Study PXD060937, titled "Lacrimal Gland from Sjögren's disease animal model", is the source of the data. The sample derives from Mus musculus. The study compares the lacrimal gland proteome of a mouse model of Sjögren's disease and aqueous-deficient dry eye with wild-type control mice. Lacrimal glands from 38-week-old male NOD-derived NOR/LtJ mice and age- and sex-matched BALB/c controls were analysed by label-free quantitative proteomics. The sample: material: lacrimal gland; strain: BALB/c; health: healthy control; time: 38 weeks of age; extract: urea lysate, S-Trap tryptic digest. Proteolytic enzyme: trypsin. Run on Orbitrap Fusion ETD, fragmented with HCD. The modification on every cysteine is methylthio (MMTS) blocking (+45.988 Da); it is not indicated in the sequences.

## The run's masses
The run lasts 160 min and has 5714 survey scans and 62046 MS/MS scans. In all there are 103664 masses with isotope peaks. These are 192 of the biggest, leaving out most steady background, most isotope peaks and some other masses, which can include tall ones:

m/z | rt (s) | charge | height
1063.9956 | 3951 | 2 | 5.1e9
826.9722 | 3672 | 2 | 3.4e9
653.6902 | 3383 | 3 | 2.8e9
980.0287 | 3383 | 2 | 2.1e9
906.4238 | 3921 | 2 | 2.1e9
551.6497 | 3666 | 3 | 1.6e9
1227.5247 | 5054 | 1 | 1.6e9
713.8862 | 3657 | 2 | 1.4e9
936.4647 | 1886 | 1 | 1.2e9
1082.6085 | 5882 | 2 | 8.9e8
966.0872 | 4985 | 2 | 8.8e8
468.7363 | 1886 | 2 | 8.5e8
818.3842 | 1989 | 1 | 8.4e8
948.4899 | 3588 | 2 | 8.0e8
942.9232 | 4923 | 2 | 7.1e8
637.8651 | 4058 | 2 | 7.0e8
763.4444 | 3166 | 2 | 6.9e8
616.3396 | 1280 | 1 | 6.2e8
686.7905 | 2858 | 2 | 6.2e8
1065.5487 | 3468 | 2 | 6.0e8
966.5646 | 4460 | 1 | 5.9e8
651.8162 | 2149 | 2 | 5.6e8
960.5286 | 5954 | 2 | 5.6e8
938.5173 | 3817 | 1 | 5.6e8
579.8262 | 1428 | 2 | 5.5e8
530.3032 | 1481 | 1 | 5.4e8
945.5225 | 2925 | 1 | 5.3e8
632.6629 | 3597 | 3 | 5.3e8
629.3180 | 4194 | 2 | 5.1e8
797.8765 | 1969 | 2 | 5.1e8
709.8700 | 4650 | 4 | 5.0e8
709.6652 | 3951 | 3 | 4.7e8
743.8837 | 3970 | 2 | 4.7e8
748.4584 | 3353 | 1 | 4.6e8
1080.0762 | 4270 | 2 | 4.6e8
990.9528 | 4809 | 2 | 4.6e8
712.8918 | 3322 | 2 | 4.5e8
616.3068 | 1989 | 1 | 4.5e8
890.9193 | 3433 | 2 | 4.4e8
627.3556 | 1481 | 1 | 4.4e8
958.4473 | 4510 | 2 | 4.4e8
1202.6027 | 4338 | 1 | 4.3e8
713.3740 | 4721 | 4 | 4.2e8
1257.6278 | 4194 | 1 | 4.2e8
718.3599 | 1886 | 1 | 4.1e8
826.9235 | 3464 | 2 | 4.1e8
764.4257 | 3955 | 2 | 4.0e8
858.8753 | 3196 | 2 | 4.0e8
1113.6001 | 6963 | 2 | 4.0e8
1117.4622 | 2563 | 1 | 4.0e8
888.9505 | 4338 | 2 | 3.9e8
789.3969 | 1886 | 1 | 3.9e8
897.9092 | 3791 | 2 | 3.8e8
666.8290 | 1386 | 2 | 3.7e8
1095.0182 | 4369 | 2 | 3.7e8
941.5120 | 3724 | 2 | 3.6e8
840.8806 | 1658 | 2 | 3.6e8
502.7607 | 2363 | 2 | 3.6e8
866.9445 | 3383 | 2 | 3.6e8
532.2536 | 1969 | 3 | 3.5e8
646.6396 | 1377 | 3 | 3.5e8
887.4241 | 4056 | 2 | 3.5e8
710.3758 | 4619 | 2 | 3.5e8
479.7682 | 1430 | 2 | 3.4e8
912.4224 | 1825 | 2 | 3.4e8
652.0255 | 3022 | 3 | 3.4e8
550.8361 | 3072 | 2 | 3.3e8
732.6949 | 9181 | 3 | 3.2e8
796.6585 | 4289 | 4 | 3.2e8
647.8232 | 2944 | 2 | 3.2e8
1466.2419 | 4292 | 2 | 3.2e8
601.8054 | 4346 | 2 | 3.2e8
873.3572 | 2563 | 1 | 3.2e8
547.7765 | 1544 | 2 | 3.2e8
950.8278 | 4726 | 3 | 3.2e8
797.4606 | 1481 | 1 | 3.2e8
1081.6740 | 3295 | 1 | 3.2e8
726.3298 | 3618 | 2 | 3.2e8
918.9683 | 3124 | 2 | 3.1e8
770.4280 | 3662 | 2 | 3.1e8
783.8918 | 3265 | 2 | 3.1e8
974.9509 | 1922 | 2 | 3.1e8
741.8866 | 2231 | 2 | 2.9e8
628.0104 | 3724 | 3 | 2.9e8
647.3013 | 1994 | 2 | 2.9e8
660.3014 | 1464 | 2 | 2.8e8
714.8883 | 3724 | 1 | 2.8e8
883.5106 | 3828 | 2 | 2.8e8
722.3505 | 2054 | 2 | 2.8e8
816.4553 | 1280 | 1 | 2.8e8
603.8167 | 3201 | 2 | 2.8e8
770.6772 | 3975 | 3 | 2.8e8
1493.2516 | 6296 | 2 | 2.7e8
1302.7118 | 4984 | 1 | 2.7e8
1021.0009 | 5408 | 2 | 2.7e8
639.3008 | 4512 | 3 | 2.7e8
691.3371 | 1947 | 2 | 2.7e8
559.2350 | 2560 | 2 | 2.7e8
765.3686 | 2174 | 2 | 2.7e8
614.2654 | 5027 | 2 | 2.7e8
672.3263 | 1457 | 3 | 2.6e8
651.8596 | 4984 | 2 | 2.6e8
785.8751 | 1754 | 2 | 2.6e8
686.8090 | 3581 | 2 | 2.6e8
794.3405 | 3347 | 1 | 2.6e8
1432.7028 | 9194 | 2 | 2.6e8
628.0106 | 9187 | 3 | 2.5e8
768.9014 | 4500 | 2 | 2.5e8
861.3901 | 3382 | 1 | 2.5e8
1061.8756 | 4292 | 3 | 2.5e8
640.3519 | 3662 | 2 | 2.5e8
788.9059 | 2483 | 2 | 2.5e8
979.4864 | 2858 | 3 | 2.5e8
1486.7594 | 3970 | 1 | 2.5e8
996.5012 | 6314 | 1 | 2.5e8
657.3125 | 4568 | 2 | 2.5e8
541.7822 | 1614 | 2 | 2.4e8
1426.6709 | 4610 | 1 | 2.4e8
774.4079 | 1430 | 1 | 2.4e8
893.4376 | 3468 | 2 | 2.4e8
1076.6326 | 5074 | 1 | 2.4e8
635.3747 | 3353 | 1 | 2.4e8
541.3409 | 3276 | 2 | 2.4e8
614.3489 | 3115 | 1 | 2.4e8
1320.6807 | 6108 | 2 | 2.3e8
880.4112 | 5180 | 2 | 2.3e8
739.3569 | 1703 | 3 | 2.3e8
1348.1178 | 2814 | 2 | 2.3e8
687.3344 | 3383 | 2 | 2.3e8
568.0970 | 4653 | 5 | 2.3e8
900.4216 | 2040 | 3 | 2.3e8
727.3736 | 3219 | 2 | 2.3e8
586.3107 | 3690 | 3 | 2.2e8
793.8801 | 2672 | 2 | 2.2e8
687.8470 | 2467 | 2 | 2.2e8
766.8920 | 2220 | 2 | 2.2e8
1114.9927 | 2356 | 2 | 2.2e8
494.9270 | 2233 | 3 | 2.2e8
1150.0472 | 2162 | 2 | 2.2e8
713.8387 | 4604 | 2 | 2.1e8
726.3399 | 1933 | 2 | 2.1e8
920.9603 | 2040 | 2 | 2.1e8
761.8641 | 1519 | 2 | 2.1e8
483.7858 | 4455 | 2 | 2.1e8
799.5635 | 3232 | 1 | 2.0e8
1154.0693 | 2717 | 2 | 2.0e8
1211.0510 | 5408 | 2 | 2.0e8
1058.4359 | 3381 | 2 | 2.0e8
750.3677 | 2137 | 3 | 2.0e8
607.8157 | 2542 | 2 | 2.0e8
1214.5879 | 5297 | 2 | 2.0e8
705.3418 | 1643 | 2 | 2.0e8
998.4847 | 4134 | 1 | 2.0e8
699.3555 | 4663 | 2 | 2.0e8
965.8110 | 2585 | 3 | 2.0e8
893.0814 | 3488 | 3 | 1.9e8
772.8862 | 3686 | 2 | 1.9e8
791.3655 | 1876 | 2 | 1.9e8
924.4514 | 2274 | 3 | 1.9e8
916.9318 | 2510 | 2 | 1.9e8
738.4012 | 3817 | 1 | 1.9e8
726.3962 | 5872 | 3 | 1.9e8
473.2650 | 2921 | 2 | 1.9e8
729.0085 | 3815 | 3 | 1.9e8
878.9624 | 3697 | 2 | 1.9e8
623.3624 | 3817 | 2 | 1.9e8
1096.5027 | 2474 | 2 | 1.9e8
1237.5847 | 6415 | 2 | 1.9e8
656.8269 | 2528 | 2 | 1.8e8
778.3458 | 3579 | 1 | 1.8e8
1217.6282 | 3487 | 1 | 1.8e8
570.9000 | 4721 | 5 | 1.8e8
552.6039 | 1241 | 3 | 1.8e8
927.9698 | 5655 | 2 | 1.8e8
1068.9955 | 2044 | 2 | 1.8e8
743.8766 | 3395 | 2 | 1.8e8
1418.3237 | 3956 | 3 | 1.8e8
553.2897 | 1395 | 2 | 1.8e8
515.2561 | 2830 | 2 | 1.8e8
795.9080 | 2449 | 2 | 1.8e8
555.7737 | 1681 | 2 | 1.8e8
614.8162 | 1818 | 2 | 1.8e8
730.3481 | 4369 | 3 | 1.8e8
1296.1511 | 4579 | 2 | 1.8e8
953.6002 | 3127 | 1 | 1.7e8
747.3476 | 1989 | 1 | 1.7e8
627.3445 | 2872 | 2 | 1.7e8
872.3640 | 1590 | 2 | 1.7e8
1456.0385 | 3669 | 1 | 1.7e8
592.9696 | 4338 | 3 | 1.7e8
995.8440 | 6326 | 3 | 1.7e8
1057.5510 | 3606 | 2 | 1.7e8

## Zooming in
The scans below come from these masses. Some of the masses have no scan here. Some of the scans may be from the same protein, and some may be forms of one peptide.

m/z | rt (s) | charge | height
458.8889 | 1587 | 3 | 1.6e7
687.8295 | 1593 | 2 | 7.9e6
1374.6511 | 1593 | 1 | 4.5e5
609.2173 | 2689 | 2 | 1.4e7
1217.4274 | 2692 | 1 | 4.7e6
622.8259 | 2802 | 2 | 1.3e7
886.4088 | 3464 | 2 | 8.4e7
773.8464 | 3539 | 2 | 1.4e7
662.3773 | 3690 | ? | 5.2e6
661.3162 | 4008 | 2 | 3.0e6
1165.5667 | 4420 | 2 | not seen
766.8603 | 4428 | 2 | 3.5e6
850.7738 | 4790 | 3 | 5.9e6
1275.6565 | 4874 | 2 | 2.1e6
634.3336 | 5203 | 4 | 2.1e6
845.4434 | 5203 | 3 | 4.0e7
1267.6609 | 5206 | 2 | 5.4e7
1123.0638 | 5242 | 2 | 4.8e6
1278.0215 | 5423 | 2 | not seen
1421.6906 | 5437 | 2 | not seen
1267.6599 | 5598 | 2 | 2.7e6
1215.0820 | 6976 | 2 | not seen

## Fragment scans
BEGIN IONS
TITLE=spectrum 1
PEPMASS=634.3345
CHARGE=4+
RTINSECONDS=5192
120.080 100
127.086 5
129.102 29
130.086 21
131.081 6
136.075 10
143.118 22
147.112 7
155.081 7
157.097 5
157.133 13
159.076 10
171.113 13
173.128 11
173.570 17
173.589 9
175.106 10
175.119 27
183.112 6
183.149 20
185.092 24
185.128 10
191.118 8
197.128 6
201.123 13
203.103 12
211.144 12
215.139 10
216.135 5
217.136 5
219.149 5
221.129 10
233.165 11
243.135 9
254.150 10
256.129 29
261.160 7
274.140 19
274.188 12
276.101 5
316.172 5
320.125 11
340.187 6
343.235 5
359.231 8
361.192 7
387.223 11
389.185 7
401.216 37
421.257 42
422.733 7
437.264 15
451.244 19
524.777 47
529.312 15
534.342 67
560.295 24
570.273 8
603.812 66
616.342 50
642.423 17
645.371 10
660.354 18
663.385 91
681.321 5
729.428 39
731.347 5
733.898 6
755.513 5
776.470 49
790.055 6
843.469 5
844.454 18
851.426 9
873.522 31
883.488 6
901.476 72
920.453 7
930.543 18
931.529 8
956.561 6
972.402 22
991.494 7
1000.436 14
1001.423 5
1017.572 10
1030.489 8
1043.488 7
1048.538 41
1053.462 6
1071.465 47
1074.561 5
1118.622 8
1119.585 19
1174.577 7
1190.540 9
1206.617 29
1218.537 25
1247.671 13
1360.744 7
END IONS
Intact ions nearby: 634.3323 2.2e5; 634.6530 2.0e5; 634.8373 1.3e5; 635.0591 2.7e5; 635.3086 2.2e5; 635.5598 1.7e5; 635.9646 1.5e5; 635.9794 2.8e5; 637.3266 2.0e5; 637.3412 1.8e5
Peptide: TTAIMADNIDKIETSGPLELFVR (0.99)
Source protein: Odorant-binding protein 1b (Obp1b, A2AEP0)
Peak labels: 120.080 -> immonium F, 175.106 -> a2, 175.119 -> y1, 185.092 -> b2-H2O, 203.103 -> b2, 256.129 -> b3-H2O, 274.140 -> b3, 274.188 -> y2, 316.172 -> int. AIM, 340.187 -> int. PLE, 359.231 -> a4, 387.223 -> b4, 421.257 -> y3, 437.264 -> y7++, 534.342 -> y4, 645.371 -> y5-H2O, 663.385 -> y5, 776.470 -> y6, 873.522 -> y7, 930.543 -> y8, 1017.572 -> y9, 1048.538 -> b20-H2O++, 1074.561 -> y19++, 1118.622 -> y10, 1174.577 -> b11, 1247.671 -> y11, 1360.744 -> y12
Further peaks fit a co-eluting peptide: VASILHDDCAFLSAFGDLSKPER (4+, m/z 635.06): 171.113 -> b2, 401.216 -> y3, 529.312 -> y4, 616.342 -> y5, 729.428 -> y6, 844.454 -> y7, 851.426 -> b8, 901.476 -> y8, 1071.465 -> b10, 1119.585 -> y10, 1206.617 -> y11, 1218.537 -> b11

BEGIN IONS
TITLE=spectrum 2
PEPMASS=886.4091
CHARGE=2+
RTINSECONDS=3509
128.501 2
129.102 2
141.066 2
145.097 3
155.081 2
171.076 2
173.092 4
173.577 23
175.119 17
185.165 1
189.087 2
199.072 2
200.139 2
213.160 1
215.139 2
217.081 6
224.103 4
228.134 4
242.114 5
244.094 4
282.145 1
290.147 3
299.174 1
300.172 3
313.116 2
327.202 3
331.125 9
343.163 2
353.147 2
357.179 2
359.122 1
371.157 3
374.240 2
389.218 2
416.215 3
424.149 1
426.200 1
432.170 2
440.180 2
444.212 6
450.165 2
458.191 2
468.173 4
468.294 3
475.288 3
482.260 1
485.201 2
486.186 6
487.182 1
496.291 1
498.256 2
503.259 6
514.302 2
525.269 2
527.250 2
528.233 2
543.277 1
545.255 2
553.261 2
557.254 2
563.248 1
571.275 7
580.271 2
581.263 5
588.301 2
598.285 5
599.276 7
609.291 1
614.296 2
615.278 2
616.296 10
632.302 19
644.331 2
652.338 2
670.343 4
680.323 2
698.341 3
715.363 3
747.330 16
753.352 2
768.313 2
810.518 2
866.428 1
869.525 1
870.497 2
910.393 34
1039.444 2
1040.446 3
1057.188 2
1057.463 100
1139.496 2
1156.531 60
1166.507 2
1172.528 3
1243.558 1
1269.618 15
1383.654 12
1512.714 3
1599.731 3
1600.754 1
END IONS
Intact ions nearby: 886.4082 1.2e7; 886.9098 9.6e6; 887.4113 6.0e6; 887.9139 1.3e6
Peptide: ATSENLVFYDENVDR (0.99)
Source protein: Odorant-binding protein 1b (Obp1b, A2AEP0)
Peak labels: 145.097 -> a2, 155.081 -> b2-H2O, 171.076 -> int. TS-H2O, 173.092 -> b2, 175.119 -> y1, 185.165 -> int. LV-CO, 189.087 -> int. TS, 199.072 -> int. SE-H2O, 200.139 -> int. NL-CO, 213.160 -> int. LV, 217.081 -> int. SE, 228.134 -> int. NL, 242.114 -> b3-H2O, 244.094 -> int. EN, 290.147 -> y2, 313.116 -> int. SEN-H2O, 327.202 -> int. NLV, 331.125 -> int. SEN, 343.163 -> int. ENV, 357.179 -> int. ENL, 359.122 -> int. DEN, 371.157 -> b4-H2O, 389.218 -> y3, 432.170 -> int. TSEN, 444.212 -> int. SENL, 458.191 -> int. DENV, 485.201 -> b5-H2O, 486.186 -> b5-NH3, 503.259 -> y4, 588.301 -> a6, 598.285 -> b6-H2O, 614.296 -> y5-H2O, 615.278 -> y5-NH3, 616.296 -> b6, 632.302 -> y5, 698.341 -> b7-NH3, 715.363 -> b7, 747.330 -> y6, 910.393 -> y7, 1039.444 -> y8-H2O, 1040.446 -> y8-NH3, 1057.463 -> y8, 1139.496 -> y9-NH3, 1156.531 -> y9, 1269.618 -> y10, 1383.654 -> y11, 1512.714 -> y12, 1599.731 -> y13

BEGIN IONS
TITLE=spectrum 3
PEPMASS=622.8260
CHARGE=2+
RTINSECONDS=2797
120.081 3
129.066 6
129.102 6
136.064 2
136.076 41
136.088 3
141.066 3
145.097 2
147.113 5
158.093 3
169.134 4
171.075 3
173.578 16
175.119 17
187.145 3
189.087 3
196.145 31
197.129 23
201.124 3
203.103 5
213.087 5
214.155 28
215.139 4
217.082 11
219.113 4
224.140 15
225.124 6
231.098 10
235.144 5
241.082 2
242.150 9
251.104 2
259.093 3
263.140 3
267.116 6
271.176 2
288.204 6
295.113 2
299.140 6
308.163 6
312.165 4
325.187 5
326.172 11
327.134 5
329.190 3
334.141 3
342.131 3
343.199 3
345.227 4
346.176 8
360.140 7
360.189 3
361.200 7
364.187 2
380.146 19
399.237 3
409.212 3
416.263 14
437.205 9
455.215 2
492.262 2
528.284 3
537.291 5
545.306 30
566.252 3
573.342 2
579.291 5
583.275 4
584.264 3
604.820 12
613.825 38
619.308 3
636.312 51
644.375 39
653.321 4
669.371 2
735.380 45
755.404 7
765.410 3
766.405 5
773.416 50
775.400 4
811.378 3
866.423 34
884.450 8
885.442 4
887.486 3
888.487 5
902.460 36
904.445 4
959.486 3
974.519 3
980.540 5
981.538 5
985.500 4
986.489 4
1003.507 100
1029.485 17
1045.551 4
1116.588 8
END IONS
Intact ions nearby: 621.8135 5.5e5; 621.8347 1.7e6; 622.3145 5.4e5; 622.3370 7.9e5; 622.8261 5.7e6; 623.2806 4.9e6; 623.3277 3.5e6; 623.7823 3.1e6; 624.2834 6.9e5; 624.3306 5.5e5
Peptide: QLTEEVEQLR (0.99)
Source protein: Galactose-3-O-sulfotransferase 2 (Gal3st2, Q6XQH0)
Peak labels: 158.093 -> y1-NH3, 175.119 -> y1, 187.145 -> int. LT-CO, 197.129 -> int. LT-H2O, 203.103 -> int. TE-CO, 213.087 -> int. TE-H2O, 214.155 -> a2, 215.139 -> int. LT, 224.140 -> b2-H2O, 225.124 -> b2-NH3, 231.098 -> int. TE, 241.082 -> int. EE-H2O, 242.150 -> b2, 259.093 -> int. EE, 271.176 -> y2-NH3, 288.204 -> y2, 325.187 -> b3-H2O, 326.172 -> b3-NH3, 342.131 -> int. TEE-H2O, 343.199 -> b3, 360.140 -> int. TEE, 399.237 -> y3-NH3, 416.263 -> y3, 455.215 -> b4-NH3, 528.284 -> y4-NH3, 545.306 -> y4, 583.275 -> b5-H2O, 613.825 -> parent-H2O++, 644.375 -> y5, 755.404 -> y6-H2O, 773.416 -> y6, 811.378 -> b7-H2O, 884.450 -> y7-H2O, 885.442 -> y7-NH3, 902.460 -> y7, 985.500 -> y8-H2O, 986.489 -> y8-NH3, 1003.507 -> y8, 1116.588 -> y9
Further peaks fit a co-eluting peptide: TDYMVGSYGPR (2+, m/z 623.28): 217.082 -> b2, 380.146 -> b3, 579.291 -> y5, 636.312 -> y6, 735.380 -> y7, 866.423 -> y8, 1029.485 -> y9

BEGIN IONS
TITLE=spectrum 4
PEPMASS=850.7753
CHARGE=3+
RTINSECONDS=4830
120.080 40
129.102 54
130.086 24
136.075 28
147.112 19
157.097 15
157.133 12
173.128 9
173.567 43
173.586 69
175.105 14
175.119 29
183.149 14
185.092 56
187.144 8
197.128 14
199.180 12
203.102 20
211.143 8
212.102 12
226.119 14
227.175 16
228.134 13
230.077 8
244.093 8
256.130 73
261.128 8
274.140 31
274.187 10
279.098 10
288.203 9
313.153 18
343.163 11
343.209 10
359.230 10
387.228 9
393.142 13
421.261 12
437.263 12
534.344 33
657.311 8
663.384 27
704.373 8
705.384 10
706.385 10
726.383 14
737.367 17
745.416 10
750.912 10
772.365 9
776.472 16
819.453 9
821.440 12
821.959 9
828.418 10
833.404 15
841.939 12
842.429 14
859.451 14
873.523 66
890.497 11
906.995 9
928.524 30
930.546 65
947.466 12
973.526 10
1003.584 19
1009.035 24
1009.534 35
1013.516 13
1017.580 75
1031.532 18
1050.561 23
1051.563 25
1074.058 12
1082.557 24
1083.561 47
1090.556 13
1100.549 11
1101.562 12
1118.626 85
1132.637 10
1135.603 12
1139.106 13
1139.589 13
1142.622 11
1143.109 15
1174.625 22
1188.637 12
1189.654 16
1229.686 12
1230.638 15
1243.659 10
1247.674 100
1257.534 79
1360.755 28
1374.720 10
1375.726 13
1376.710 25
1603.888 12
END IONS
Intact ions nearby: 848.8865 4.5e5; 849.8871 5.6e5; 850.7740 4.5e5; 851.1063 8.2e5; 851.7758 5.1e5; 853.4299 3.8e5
Relative to scan 1, the neutral mass is about 16.00 Da heavier. Shared peaks include that scan's y6, y7, y7++, y8, y9, y10, y11 and y12. Shifted by that mass, divided by the ion's charge: scan 1's y19++ to 1082.557.
Peptide: TTAIM(+15.99)ADNIDKIETSGPLELFVR (0.99)
Source protein: Odorant-binding protein 1b (Obp1b, A2AEP0)
Peak labels: 120.080 -> immonium F, 175.105 -> a2, 175.119 -> y1, 183.149 -> int. PL-CO, 185.092 -> b2-H2O, 203.102 -> b2, 211.143 -> int. PL, 228.134 -> int. NI, 230.077 -> int. DN, 256.130 -> b3-H2O, 261.128 -> int. IM(+15.99), 274.140 -> b3, 274.187 -> y2, 343.163 -> int. DNI, 359.230 -> a4, 387.228 -> b4, 421.261 -> y3, 437.263 -> y7++, 534.344 -> y4, 663.384 -> y5, 776.472 -> y6, 873.523 -> y7, 906.995 -> y16-H2O++, 930.546 -> y8, 947.466 -> b9, 973.526 -> y17++, 1009.035 -> y18++, 1009.534 -> y18++ isotope, 1017.580 -> y9, 1050.561 -> y19-CH4SO++, 1074.058 -> y19-NH3++, 1082.557 -> y19++, 1118.626 -> y10, 1139.106 -> y20++, 1142.622 -> y21-CH4SO++, 1174.625 -> y21++, 1230.638 -> y11-NH3, 1247.674 -> y11, 1360.755 -> y12, 1603.888 -> y14

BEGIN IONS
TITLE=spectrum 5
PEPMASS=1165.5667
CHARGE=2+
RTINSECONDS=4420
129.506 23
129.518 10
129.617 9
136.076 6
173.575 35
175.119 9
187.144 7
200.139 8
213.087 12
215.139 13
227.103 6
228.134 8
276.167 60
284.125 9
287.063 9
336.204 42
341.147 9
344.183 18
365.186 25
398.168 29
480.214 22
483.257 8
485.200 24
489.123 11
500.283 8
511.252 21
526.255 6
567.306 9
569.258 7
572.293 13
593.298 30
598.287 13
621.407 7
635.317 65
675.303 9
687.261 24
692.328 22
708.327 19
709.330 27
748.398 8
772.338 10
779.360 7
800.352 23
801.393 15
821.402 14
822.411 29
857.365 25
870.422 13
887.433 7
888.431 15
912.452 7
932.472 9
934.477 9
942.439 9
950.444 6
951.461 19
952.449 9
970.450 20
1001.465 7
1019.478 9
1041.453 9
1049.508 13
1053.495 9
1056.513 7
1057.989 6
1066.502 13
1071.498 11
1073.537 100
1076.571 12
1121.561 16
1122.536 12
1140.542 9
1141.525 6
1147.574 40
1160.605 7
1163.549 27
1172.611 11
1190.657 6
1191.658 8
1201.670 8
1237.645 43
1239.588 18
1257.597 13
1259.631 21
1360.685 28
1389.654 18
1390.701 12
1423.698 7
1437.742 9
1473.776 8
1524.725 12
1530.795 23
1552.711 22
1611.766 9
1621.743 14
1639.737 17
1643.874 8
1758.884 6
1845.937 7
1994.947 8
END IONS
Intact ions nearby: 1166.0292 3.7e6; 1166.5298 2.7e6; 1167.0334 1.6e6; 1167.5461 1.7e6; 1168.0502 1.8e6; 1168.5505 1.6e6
Peptide: VVHCSDLGLTSVPNNIPFDTR (0.99)
Source protein: Asporin (Aspn, Q99MQ4)
Peak labels: 175.119 -> y1, 276.167 -> y2, 336.204 -> b3, 485.200 -> b4, 489.123 -> int. HCSD, 635.317 -> y5, 687.261 -> b6, 748.398 -> y6, 800.352 -> b7, 857.365 -> b8, 888.431 -> b17-NH3++, 952.449 -> b9-H2O, 970.450 -> b9, 1019.478 -> b19-NH3++, 1053.495 -> b10-H2O, 1056.513 -> y9-NH3, 1057.989 -> y19-NH3++, 1066.502 -> y19++, 1071.498 -> b10, 1073.537 -> y9, 1172.611 -> y10, 1239.588 -> b12-H2O, 1257.597 -> b12, 1259.631 -> y11, 1360.685 -> y12, 1473.776 -> y13, 1530.795 -> y14, 1643.874 -> y15, 1845.937 -> y17, 1994.947 -> y18

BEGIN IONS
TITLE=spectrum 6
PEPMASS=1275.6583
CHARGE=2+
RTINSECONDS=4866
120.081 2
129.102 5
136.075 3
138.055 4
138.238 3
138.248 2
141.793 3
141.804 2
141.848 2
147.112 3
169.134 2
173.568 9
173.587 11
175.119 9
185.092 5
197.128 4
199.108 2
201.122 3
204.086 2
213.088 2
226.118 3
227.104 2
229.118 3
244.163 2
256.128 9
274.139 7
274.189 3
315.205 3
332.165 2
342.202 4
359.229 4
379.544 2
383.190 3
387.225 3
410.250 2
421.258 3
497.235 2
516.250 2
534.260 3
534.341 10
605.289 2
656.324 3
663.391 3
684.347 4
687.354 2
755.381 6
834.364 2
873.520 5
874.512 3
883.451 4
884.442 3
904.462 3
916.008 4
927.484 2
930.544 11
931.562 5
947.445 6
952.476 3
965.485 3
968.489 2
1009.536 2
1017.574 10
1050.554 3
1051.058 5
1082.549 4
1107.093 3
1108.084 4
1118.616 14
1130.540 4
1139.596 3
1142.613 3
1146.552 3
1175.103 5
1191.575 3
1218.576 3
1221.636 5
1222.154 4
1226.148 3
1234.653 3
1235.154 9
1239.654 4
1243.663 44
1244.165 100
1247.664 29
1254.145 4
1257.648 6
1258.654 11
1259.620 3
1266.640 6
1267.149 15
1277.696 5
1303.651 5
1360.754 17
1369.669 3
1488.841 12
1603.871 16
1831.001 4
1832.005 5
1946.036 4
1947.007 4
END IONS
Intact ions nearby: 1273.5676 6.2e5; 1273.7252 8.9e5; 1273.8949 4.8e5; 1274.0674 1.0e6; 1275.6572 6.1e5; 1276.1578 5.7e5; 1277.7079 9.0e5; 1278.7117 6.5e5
Same neutral mass as scan 4, at another charge. The peaks in common include that scan's y7, y8, y9, y10, y11, y12, y14 and y19++.
Peptide: TTAIM(+15.99)ADNIDKIETSGPLELFVR (0.99)
Source protein: Odorant-binding protein 1b (Obp1b, A2AEP0)
Peak labels: 120.081 -> immonium F, 175.119 -> y1, 185.092 -> b2-H2O, 256.128 -> b3-H2O, 274.139 -> b3, 274.189 -> y2, 332.165 -> int. AIM(+15.99), 359.229 -> a4, 387.225 -> b4, 421.258 -> y3, 516.250 -> b5-H2O, 534.260 -> b5, 534.341 -> y4, 605.289 -> b6, 656.324 -> b7-CH4SO, 663.391 -> y5, 834.364 -> b8, 873.520 -> y7, 883.451 -> b9-CH4SO, 916.008 -> y16++, 930.544 -> y8, 947.445 -> b9, 1017.574 -> y9, 1050.554 -> y19-CH4SO++, 1051.058 -> y19-CH4SO++ isotope, 1082.549 -> y19++, 1118.616 -> y10, 1130.540 -> b21-NH3++, 1239.654 -> b12-CH4SO, 1243.663 -> parent-CH4SO++, 1244.165 -> parent-CH4SO++ isotope, 1247.664 -> y11, 1266.640 -> parent-H2O++, 1267.149 -> parent-NH3++, 1303.651 -> b12, 1360.754 -> y12, 1488.841 -> y13, 1603.871 -> y14, 1831.001 -> y16, 1832.005 -> y16 isotope, 1946.036 -> y17

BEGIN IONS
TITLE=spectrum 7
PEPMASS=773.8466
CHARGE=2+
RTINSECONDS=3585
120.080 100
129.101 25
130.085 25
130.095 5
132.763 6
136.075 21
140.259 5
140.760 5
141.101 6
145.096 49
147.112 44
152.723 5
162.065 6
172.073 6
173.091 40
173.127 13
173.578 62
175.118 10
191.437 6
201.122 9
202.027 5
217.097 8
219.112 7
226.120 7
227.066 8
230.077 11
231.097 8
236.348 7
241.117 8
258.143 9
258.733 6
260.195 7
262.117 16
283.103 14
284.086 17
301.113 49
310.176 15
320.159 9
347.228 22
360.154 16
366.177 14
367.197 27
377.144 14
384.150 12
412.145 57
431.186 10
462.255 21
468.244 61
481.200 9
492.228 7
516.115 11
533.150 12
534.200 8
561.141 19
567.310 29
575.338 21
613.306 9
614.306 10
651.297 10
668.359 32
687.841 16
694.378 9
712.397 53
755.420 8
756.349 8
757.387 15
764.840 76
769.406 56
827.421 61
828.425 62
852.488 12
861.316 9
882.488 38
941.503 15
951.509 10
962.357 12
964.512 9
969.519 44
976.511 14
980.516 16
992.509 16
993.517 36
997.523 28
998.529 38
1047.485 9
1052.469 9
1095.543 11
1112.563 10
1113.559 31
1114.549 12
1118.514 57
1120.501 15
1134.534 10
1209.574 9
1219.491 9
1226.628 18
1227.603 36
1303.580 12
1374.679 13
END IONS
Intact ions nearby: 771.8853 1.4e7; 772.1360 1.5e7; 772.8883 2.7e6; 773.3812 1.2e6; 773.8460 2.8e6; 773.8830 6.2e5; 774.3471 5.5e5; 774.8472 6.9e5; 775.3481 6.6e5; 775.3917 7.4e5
Peptide: QN(+0.98)GQCSLTTVTGYK (0.90)
Source protein: Odorant-binding protein 1b (Obp1b, A2AEP0)
Peak labels: 129.101 -> y1-H2O, 130.085 -> y1-NH3, 136.075 -> immonium Y, 147.112 -> y1, 227.066 -> b2-NH3, 258.143 -> int. VTG, 283.103 -> b3-H2O, 284.086 -> b3-NH3, 301.113 -> b3, 310.176 -> y2, 367.197 -> y3, 412.145 -> b4-NH3, 468.244 -> y4, 561.141 -> b5-NH3, 567.310 -> y5, 668.359 -> y6, 764.840 -> parent-H2O++, 769.406 -> y7, 861.316 -> b8-H2O, 882.488 -> y8, 951.509 -> y9-H2O, 962.357 -> b9-H2O, 969.519 -> y9, 1118.514 -> y10, 1219.491 -> b12-H2O

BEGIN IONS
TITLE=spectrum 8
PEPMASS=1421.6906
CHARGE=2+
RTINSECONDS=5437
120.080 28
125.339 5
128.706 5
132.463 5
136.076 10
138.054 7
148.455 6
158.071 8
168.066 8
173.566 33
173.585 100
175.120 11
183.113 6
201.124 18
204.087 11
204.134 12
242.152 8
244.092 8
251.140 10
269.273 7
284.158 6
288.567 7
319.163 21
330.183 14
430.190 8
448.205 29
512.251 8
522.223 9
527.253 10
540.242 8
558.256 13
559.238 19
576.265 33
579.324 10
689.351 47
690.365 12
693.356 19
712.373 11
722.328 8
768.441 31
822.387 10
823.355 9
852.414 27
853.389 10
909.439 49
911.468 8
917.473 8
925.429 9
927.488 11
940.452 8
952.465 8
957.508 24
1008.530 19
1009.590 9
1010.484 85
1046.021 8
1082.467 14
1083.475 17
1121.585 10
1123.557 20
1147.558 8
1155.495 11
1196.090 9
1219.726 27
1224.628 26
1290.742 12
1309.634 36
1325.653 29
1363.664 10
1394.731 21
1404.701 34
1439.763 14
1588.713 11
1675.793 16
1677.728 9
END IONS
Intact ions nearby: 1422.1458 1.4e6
Peptide: VTFYVKQNGQCSLTTVTGYKQEDGK at M+2 (0.85)
Source protein: Odorant-binding protein 1b (Obp1b, A2AEP0)
Peak labels: 120.080 -> immonium F, 136.076 -> immonium Y, 183.113 -> b2-H2O, 201.124 -> b2, 204.134 -> y2, 319.163 -> y3, 330.183 -> b3-H2O, 430.190 -> y4-H2O, 448.205 -> y4, 558.256 -> y5-H2O, 559.238 -> y5-NH3, 576.265 -> y5, 1309.634 -> y12-NH3, 1439.763 -> y13, 1675.793 -> y15

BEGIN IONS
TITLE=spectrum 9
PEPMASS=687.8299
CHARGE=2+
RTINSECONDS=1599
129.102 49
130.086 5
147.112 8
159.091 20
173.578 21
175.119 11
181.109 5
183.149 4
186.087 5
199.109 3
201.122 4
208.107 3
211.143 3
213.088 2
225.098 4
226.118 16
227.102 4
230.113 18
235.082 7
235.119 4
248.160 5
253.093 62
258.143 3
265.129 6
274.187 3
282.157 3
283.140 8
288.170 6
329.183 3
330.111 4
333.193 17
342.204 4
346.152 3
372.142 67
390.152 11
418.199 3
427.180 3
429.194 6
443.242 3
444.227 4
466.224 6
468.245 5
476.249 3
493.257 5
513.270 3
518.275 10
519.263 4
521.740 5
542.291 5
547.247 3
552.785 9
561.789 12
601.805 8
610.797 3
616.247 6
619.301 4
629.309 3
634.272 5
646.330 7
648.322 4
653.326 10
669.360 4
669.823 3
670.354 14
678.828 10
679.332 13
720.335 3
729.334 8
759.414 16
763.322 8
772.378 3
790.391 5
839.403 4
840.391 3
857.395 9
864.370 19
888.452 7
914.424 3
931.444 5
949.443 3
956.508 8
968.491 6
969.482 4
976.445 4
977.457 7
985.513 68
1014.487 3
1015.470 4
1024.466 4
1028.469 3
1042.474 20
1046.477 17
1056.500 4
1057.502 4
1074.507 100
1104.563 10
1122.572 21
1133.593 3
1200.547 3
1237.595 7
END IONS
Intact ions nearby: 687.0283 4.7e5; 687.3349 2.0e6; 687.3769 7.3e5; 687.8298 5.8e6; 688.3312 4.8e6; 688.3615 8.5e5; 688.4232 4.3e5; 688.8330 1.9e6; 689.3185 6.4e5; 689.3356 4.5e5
Peptide: HDHPELQGQWK (0.99)
Source protein: Odorant-binding protein 1b (Obp1b, A2AEP0)
Peak labels: 129.102 -> y1-H2O, 130.086 -> y1-NH3, 147.112 -> y1, 159.091 -> immonium W, 186.087 -> int. QG, 199.109 -> int. PE-CO, 225.098 -> a2, 227.102 -> int. PE, 235.082 -> b2-H2O, 235.119 -> int. HP, 253.093 -> b2, 333.193 -> y2, 372.142 -> b3-H2O, 390.152 -> b3, 429.194 -> b7++, 443.242 -> y3-H2O, 444.227 -> y3-NH3, 468.245 -> int. PELQ, 493.257 -> y8++, 518.275 -> y4, 521.740 -> b9++, 552.785 -> y9-H2O++, 561.789 -> y9++, 610.797 -> y10-NH3++, 616.247 -> b5, 619.301 -> y10++, 629.309 -> y5-NH3, 646.330 -> y5, 653.326 -> int. PELQGQ, 678.828 -> parent-H2O++, 679.332 -> parent-H2O++ isotope, 729.334 -> b6, 759.414 -> y6, 857.395 -> b7, 888.452 -> y7, 914.424 -> b8, 968.491 -> y8-NH3, 985.513 -> y8, 1024.466 -> b9-H2O, 1042.474 -> b9, 1104.563 -> y9-H2O, 1122.572 -> y9, 1237.595 -> y10

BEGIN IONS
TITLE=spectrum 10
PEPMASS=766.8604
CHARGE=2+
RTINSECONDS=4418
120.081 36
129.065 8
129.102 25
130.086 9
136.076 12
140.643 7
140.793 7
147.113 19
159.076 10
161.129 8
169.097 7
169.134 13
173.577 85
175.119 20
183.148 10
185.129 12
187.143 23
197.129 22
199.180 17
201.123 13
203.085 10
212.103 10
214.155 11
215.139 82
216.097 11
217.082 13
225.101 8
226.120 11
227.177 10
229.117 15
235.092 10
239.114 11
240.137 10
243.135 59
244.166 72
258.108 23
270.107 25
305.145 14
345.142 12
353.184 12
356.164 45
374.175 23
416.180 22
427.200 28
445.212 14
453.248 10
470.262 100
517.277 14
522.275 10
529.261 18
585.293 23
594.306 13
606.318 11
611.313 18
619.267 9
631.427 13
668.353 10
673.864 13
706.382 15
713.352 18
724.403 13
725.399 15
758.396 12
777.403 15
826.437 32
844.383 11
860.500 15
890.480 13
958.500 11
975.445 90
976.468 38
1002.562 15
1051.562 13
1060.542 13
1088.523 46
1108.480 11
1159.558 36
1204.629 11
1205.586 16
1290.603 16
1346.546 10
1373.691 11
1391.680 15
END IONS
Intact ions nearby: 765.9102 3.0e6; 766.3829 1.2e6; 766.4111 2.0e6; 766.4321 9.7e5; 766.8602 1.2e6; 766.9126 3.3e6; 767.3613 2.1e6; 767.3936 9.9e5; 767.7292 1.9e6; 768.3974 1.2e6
Peptide: ELMALCLQDPEPK (0.99)
Source protein: Galactose-3-O-sulfotransferase 2 (Gal3st2, Q6XQH0)
Peak labels: 129.102 -> y1-H2O, 130.086 -> y1-NH3, 147.113 -> y1, 185.129 -> int. AL, 203.085 -> int. MA, 215.139 -> a2, 243.135 -> b2, 244.166 -> y2, 356.164 -> b3-H2O, 374.175 -> b3, 427.200 -> b4-H2O, 445.212 -> b4, 470.262 -> y4, 585.293 -> y5, 713.352 -> y6, 826.437 -> y7, 975.445 -> y8, 1088.523 -> y9, 1159.558 -> y10, 1290.603 -> y11

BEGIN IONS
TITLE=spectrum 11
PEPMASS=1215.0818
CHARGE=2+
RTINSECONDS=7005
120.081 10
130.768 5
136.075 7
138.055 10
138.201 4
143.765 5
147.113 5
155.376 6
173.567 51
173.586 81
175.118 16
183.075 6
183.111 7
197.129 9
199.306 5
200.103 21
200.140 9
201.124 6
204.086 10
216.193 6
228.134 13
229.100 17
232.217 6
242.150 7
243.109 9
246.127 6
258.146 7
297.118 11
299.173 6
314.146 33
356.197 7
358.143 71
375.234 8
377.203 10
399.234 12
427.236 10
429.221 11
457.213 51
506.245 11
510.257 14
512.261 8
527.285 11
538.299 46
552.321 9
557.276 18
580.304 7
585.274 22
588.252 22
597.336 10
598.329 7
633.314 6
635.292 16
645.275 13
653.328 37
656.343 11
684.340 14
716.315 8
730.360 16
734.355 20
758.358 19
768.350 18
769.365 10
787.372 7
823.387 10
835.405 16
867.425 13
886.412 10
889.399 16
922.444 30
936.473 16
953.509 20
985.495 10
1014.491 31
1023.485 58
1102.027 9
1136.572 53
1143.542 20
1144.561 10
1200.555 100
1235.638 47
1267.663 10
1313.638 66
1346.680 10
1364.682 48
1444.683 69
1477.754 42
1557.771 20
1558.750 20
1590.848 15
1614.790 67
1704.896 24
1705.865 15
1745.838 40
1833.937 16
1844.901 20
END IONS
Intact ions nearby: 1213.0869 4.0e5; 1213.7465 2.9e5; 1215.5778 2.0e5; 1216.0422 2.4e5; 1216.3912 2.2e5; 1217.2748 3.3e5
Peptide: AGVPMEVMGLMLGEFVDDYTVR (0.99)
Source protein: 26S proteasome non-ATPase regulatory subunit 14 (Psmd14, O35593)
Peak labels: 120.081 -> immonium F, 136.075 -> immonium Y, 175.118 -> y1, 200.140 -> a3, 228.134 -> b3, 358.143 -> int. PME, 375.234 -> y3, 457.213 -> int. VPME, 538.299 -> y4, 557.276 -> a6, 585.274 -> b6, 588.252 -> int. PMEVM, 645.275 -> int. PMEVMG, 653.328 -> y5, 656.343 -> a7, 684.340 -> b7, 768.350 -> y6, 867.425 -> y7, 985.495 -> b10, 1014.491 -> y8, 1143.542 -> y9, 1200.555 -> y10, 1313.638 -> y11, 1444.683 -> y12, 1557.771 -> y13, 1614.790 -> y14, 1745.838 -> y15, 1844.901 -> y16

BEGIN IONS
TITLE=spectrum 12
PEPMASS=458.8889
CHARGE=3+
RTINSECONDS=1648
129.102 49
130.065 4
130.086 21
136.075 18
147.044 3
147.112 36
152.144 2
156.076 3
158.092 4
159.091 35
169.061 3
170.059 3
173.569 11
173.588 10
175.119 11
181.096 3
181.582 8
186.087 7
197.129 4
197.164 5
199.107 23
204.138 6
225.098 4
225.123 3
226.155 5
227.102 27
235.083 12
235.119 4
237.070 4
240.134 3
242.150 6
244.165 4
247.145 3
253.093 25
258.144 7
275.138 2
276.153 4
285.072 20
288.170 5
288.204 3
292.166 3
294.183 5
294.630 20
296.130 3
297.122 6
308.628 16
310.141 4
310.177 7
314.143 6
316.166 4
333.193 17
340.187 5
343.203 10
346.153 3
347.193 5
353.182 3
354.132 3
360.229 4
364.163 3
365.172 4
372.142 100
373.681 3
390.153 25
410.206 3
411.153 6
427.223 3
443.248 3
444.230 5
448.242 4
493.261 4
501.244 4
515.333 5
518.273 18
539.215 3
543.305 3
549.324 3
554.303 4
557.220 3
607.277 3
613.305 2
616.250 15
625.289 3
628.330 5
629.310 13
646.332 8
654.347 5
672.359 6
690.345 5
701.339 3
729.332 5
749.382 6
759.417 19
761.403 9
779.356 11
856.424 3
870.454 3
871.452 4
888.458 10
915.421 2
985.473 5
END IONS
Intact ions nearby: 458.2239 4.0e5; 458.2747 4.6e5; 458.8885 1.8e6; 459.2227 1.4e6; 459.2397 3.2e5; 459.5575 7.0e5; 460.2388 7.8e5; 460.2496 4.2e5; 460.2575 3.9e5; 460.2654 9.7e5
Same neutral mass as scan 9, in a different charge state. Shared peaks include scan 9's b6, y1, y2, y4, y5, y6, y7 and y8++.
Peptide: HDHPELQGQWK (0.99)
Source protein: Odorant-binding protein 1b (Obp1b, A2AEP0)
Peak labels: 129.102 -> y1-H2O, 130.086 -> y1-NH3, 147.112 -> y1, 158.092 -> int. QG-CO, 159.091 -> immonium W, 186.087 -> int. QG, 199.107 -> int. PE-CO, 225.098 -> a2, 227.102 -> int. PE, 235.083 -> b2-H2O, 235.119 -> int. HP, 242.150 -> int. LQ, 253.093 -> b2, 308.628 -> b5++, 316.166 -> y2-NH3, 333.193 -> y2, 340.187 -> int. PEL, 346.153 -> int. HPE-H2O, 364.163 -> int. HPE, 365.172 -> b6++, 372.142 -> b3-H2O, 390.153 -> b3, 444.230 -> y3-NH3, 493.261 -> y8++, 501.244 -> y4-NH3, 518.273 -> y4, 616.250 -> b5, 629.310 -> y5-NH3, 646.332 -> y5, 701.339 -> a6, 729.332 -> b6, 759.417 -> y6, 870.454 -> y7-H2O, 888.458 -> y7

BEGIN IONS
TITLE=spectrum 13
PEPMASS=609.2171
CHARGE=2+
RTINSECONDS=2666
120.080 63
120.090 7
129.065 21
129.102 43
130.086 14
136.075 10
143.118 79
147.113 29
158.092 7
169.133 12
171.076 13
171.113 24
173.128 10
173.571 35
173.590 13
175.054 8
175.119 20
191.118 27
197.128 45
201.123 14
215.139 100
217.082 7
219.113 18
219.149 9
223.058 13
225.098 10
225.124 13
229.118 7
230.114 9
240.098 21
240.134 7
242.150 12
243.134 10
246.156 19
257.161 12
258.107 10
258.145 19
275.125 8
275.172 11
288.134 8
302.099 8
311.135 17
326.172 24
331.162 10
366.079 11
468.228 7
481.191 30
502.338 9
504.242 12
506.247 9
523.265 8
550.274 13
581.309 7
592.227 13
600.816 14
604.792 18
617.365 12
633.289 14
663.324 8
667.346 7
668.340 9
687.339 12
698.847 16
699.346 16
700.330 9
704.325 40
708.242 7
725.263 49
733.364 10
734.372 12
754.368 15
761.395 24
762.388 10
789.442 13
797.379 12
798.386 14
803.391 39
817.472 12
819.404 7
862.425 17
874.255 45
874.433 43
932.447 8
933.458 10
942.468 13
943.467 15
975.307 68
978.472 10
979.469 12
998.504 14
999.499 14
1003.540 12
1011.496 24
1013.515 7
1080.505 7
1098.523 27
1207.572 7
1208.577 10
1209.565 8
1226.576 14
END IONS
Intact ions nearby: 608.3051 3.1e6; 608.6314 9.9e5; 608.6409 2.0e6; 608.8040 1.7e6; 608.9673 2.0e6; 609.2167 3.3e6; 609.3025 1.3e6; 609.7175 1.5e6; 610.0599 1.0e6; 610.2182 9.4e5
Peptide: EITCDEGCQK (0.99)
Source protein: Odorant-binding protein 1b (Obp1b, A2AEP0)
Peak labels: 129.102 -> y1-H2O, 130.086 -> y1-NH3, 147.113 -> y1, 215.139 -> a2, 225.124 -> b2-H2O, 243.134 -> b2, 257.161 -> y2-H2O, 258.145 -> y2-NH3, 275.172 -> y2, 302.099 -> int. DEG, 326.172 -> b3-H2O, 366.079 -> int. TCD, 481.191 -> y4, 592.227 -> y5-H2O, 708.242 -> y6-NH3, 725.263 -> y6, 874.255 -> y7, 975.307 -> y8

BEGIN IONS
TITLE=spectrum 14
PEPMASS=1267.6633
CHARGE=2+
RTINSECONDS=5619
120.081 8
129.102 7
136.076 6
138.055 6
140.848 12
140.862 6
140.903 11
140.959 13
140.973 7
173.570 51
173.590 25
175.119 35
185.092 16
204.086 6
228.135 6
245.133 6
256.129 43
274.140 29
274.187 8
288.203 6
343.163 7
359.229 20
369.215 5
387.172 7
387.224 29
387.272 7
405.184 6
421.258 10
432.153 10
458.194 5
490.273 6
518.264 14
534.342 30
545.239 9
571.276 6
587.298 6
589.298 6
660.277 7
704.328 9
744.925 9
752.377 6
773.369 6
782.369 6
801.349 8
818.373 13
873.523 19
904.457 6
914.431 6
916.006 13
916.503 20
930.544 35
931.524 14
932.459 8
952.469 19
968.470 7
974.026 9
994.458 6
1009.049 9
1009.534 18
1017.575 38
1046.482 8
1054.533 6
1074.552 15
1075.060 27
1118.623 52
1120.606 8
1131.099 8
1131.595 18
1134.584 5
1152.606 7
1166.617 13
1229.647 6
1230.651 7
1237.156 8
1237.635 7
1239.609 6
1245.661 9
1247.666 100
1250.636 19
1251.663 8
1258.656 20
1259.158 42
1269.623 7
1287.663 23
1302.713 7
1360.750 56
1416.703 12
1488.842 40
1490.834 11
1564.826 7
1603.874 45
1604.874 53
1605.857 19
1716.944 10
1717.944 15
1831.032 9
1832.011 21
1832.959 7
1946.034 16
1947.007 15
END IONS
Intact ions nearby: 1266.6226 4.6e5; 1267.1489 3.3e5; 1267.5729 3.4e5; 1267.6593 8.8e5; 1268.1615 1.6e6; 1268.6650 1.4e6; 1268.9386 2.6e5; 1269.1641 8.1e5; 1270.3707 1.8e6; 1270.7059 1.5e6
The same neutral mass as scan 1, at another charge, but 7 min later. Shared peaks include scan 1's y4, y7, y8, y9, y10, y11, y12 and y19++.
Peptide: TTAIMADNIDKIETSGPLELFVR (0.99)
Source protein: Odorant-binding protein 1b (Obp1b, A2AEP0)
Peak labels: 120.081 -> immonium F, 175.119 -> y1, 185.092 -> b2-H2O, 228.135 -> int. NI, 245.133 -> int. IM, 256.129 -> b3-H2O, 274.140 -> b3, 274.187 -> y2, 343.163 -> int. DNI, 359.229 -> a4, 369.215 -> b4-H2O, 387.224 -> b4, 421.258 -> y3, 432.153 -> int. MADN, 490.273 -> a5, 518.264 -> b5, 534.342 -> y4, 589.298 -> b6, 704.328 -> b7, 744.925 -> y13++, 801.349 -> b8-NH3, 818.373 -> b8, 873.523 -> y7, 914.431 -> b9-NH3, 916.006 -> y16++, 916.503 -> y16++ isotope, 930.544 -> y8, 1009.049 -> y18++, 1017.575 -> y9, 1046.482 -> b10, 1074.552 -> y19++, 1075.060 -> y19++ isotope, 1118.623 -> y10, 1131.099 -> y20++, 1131.595 -> y20++ isotope, 1166.617 -> y21++, 1229.647 -> y11-H2O, 1230.651 -> y11-NH3, 1247.666 -> y11, 1258.656 -> parent-H2O++, 1259.158 -> parent-NH3++, 1287.663 -> b12, 1360.750 -> y12, 1416.703 -> b13, 1488.842 -> y13, 1603.874 -> y14, 1604.874 -> y14 isotope, 1716.944 -> y15, 1717.944 -> y15 isotope, 1946.034 -> y17

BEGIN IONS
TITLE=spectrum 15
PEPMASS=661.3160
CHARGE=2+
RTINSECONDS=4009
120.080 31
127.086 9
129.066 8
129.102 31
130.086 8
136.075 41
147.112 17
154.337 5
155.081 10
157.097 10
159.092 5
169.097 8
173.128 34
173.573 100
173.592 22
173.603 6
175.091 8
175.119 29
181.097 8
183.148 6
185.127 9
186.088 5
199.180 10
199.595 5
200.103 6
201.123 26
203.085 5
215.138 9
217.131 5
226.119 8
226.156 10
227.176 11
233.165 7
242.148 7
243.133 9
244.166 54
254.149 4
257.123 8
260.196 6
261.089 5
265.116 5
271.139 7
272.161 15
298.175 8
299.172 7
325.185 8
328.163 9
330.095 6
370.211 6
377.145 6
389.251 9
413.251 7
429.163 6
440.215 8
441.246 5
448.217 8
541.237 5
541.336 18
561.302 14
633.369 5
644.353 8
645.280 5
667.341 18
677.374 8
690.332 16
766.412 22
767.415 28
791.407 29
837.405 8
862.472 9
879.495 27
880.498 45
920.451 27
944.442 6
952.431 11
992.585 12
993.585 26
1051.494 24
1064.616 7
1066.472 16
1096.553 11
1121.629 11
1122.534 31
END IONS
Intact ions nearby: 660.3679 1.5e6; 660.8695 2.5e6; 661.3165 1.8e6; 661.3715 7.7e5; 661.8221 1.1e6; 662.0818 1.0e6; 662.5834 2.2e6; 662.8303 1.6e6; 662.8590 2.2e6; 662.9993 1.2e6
Peptide: VGVNDFCPTVPK (0.99)
Source protein: Asporin (Aspn, Q99MQ4)
Peak labels: 120.080 -> immonium F, 129.102 -> a2, 130.086 -> y1-NH3, 147.112 -> y1, 157.097 -> b2, 226.156 -> y2-H2O, 244.166 -> y2, 370.211 -> b4, 541.336 -> y5, 690.332 -> y6, 837.405 -> y7, 952.431 -> y8, 1066.472 -> y9

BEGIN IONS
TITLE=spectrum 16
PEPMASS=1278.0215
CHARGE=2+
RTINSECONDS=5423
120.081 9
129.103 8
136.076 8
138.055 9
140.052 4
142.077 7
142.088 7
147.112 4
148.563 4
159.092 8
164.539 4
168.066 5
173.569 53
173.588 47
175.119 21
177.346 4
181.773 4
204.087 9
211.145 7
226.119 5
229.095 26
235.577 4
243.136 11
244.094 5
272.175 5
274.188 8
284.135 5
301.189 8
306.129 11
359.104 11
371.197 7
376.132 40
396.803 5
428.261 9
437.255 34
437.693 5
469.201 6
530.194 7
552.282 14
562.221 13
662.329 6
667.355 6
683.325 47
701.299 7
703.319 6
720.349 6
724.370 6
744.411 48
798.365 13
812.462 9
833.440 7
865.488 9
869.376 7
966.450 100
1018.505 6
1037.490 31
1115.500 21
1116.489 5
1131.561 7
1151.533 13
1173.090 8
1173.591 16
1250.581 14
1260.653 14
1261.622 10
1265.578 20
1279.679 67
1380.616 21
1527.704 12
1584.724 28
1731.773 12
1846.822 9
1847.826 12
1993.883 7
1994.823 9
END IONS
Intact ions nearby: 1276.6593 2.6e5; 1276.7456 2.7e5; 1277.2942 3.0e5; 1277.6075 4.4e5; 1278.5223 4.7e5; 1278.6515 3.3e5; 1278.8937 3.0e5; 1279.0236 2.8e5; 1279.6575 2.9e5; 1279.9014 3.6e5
Peptide: NNM(+15.99)WFDFGFDNNAPADMDYVR (0.99)
Source protein: Galactose-3-O-sulfotransferase 2 (Gal3st2, Q6XQH0)
Peak labels: 120.081 -> immonium F, 136.076 -> immonium Y, 159.092 -> immonium W, 175.119 -> y1, 229.095 -> b2, 274.188 -> y2, 359.104 -> b3-NH3, 376.132 -> b3, 437.255 -> y3, 530.194 -> int. PADMD, 552.282 -> y4, 562.221 -> b4, 683.325 -> y5, 798.365 -> y6, 869.376 -> y7, 966.450 -> y8, 1037.490 -> y9, 1151.533 -> y10, 1265.578 -> y11, 1380.616 -> y12, 1731.773 -> y15, 1846.822 -> y16, 1847.826 -> y16 isotope, 1993.883 -> y17

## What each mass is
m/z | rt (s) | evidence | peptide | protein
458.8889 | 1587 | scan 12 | HDHPELQGQWK | Obp1b
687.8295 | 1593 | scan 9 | HDHPELQGQWK | Obp1b
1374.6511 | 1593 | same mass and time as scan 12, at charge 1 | HDHPELQGQWK | Obp1b
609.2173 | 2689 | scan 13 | EITCDEGCQK | Obp1b
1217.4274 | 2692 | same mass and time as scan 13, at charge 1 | EITCDEGCQK | Obp1b
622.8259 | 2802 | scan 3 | QLTEEVEQLR | Gal3st2
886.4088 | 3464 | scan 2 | ATSENLVFYDENVDR | Obp1b
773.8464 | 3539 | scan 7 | QN(+0.98)GQCSLTTVTGYK | Obp1b
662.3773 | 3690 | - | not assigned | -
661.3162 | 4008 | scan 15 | VGVNDFCPTVPK | Aspn
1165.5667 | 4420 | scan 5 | VVHCSDLGLTSVPNNIPFDTR | Aspn
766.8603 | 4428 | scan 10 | ELMALCLQDPEPK | Gal3st2
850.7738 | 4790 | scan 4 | TTAIM(+15.99)ADNIDKIETSGPLELFVR | Obp1b
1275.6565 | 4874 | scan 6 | TTAIM(+15.99)ADNIDKIETSGPLELFVR | Obp1b
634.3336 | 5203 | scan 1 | TTAIMADNIDKIETSGPLELFVR | Obp1b
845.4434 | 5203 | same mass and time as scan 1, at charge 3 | TTAIMADNIDKIETSGPLELFVR | Obp1b
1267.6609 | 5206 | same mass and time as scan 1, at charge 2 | TTAIMADNIDKIETSGPLELFVR | Obp1b
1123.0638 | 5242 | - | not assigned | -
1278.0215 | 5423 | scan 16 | NNM(+15.99)WFDFGFDNNAPADMDYVR | Gal3st2
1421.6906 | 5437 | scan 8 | VTFYVKQNGQCSLTTVTGYKQEDGK at M+2 | Obp1b
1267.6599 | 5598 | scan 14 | TTAIMADNIDKIETSGPLELFVR | Obp1b
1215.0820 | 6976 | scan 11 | AGVPMEVMGLMLGEFVDDYTVR | Psmd14

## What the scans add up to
- Scans 1, 2, 4, 6, 7, 8, 9, 12, 13 and 14: 6 peptides of Odorant-binding protein 1b (Obp1b, A2AEP0). These scans cover residues 20-63, 66-90 and 107-121 of its 171 residues.
- Scans 3, 10 and 16: 3 peptides of Galactose-3-O-sulfotransferase 2 (Gal3st2, Q6XQH0). These scans cover residues 188-208, 299-308 and 313-325 of its 394 residues.
- Scans 5 and 15: 2 peptides of Asporin (Aspn, Q99MQ4). These scans cover residues 78-98 and 320-331 of its 373 residues.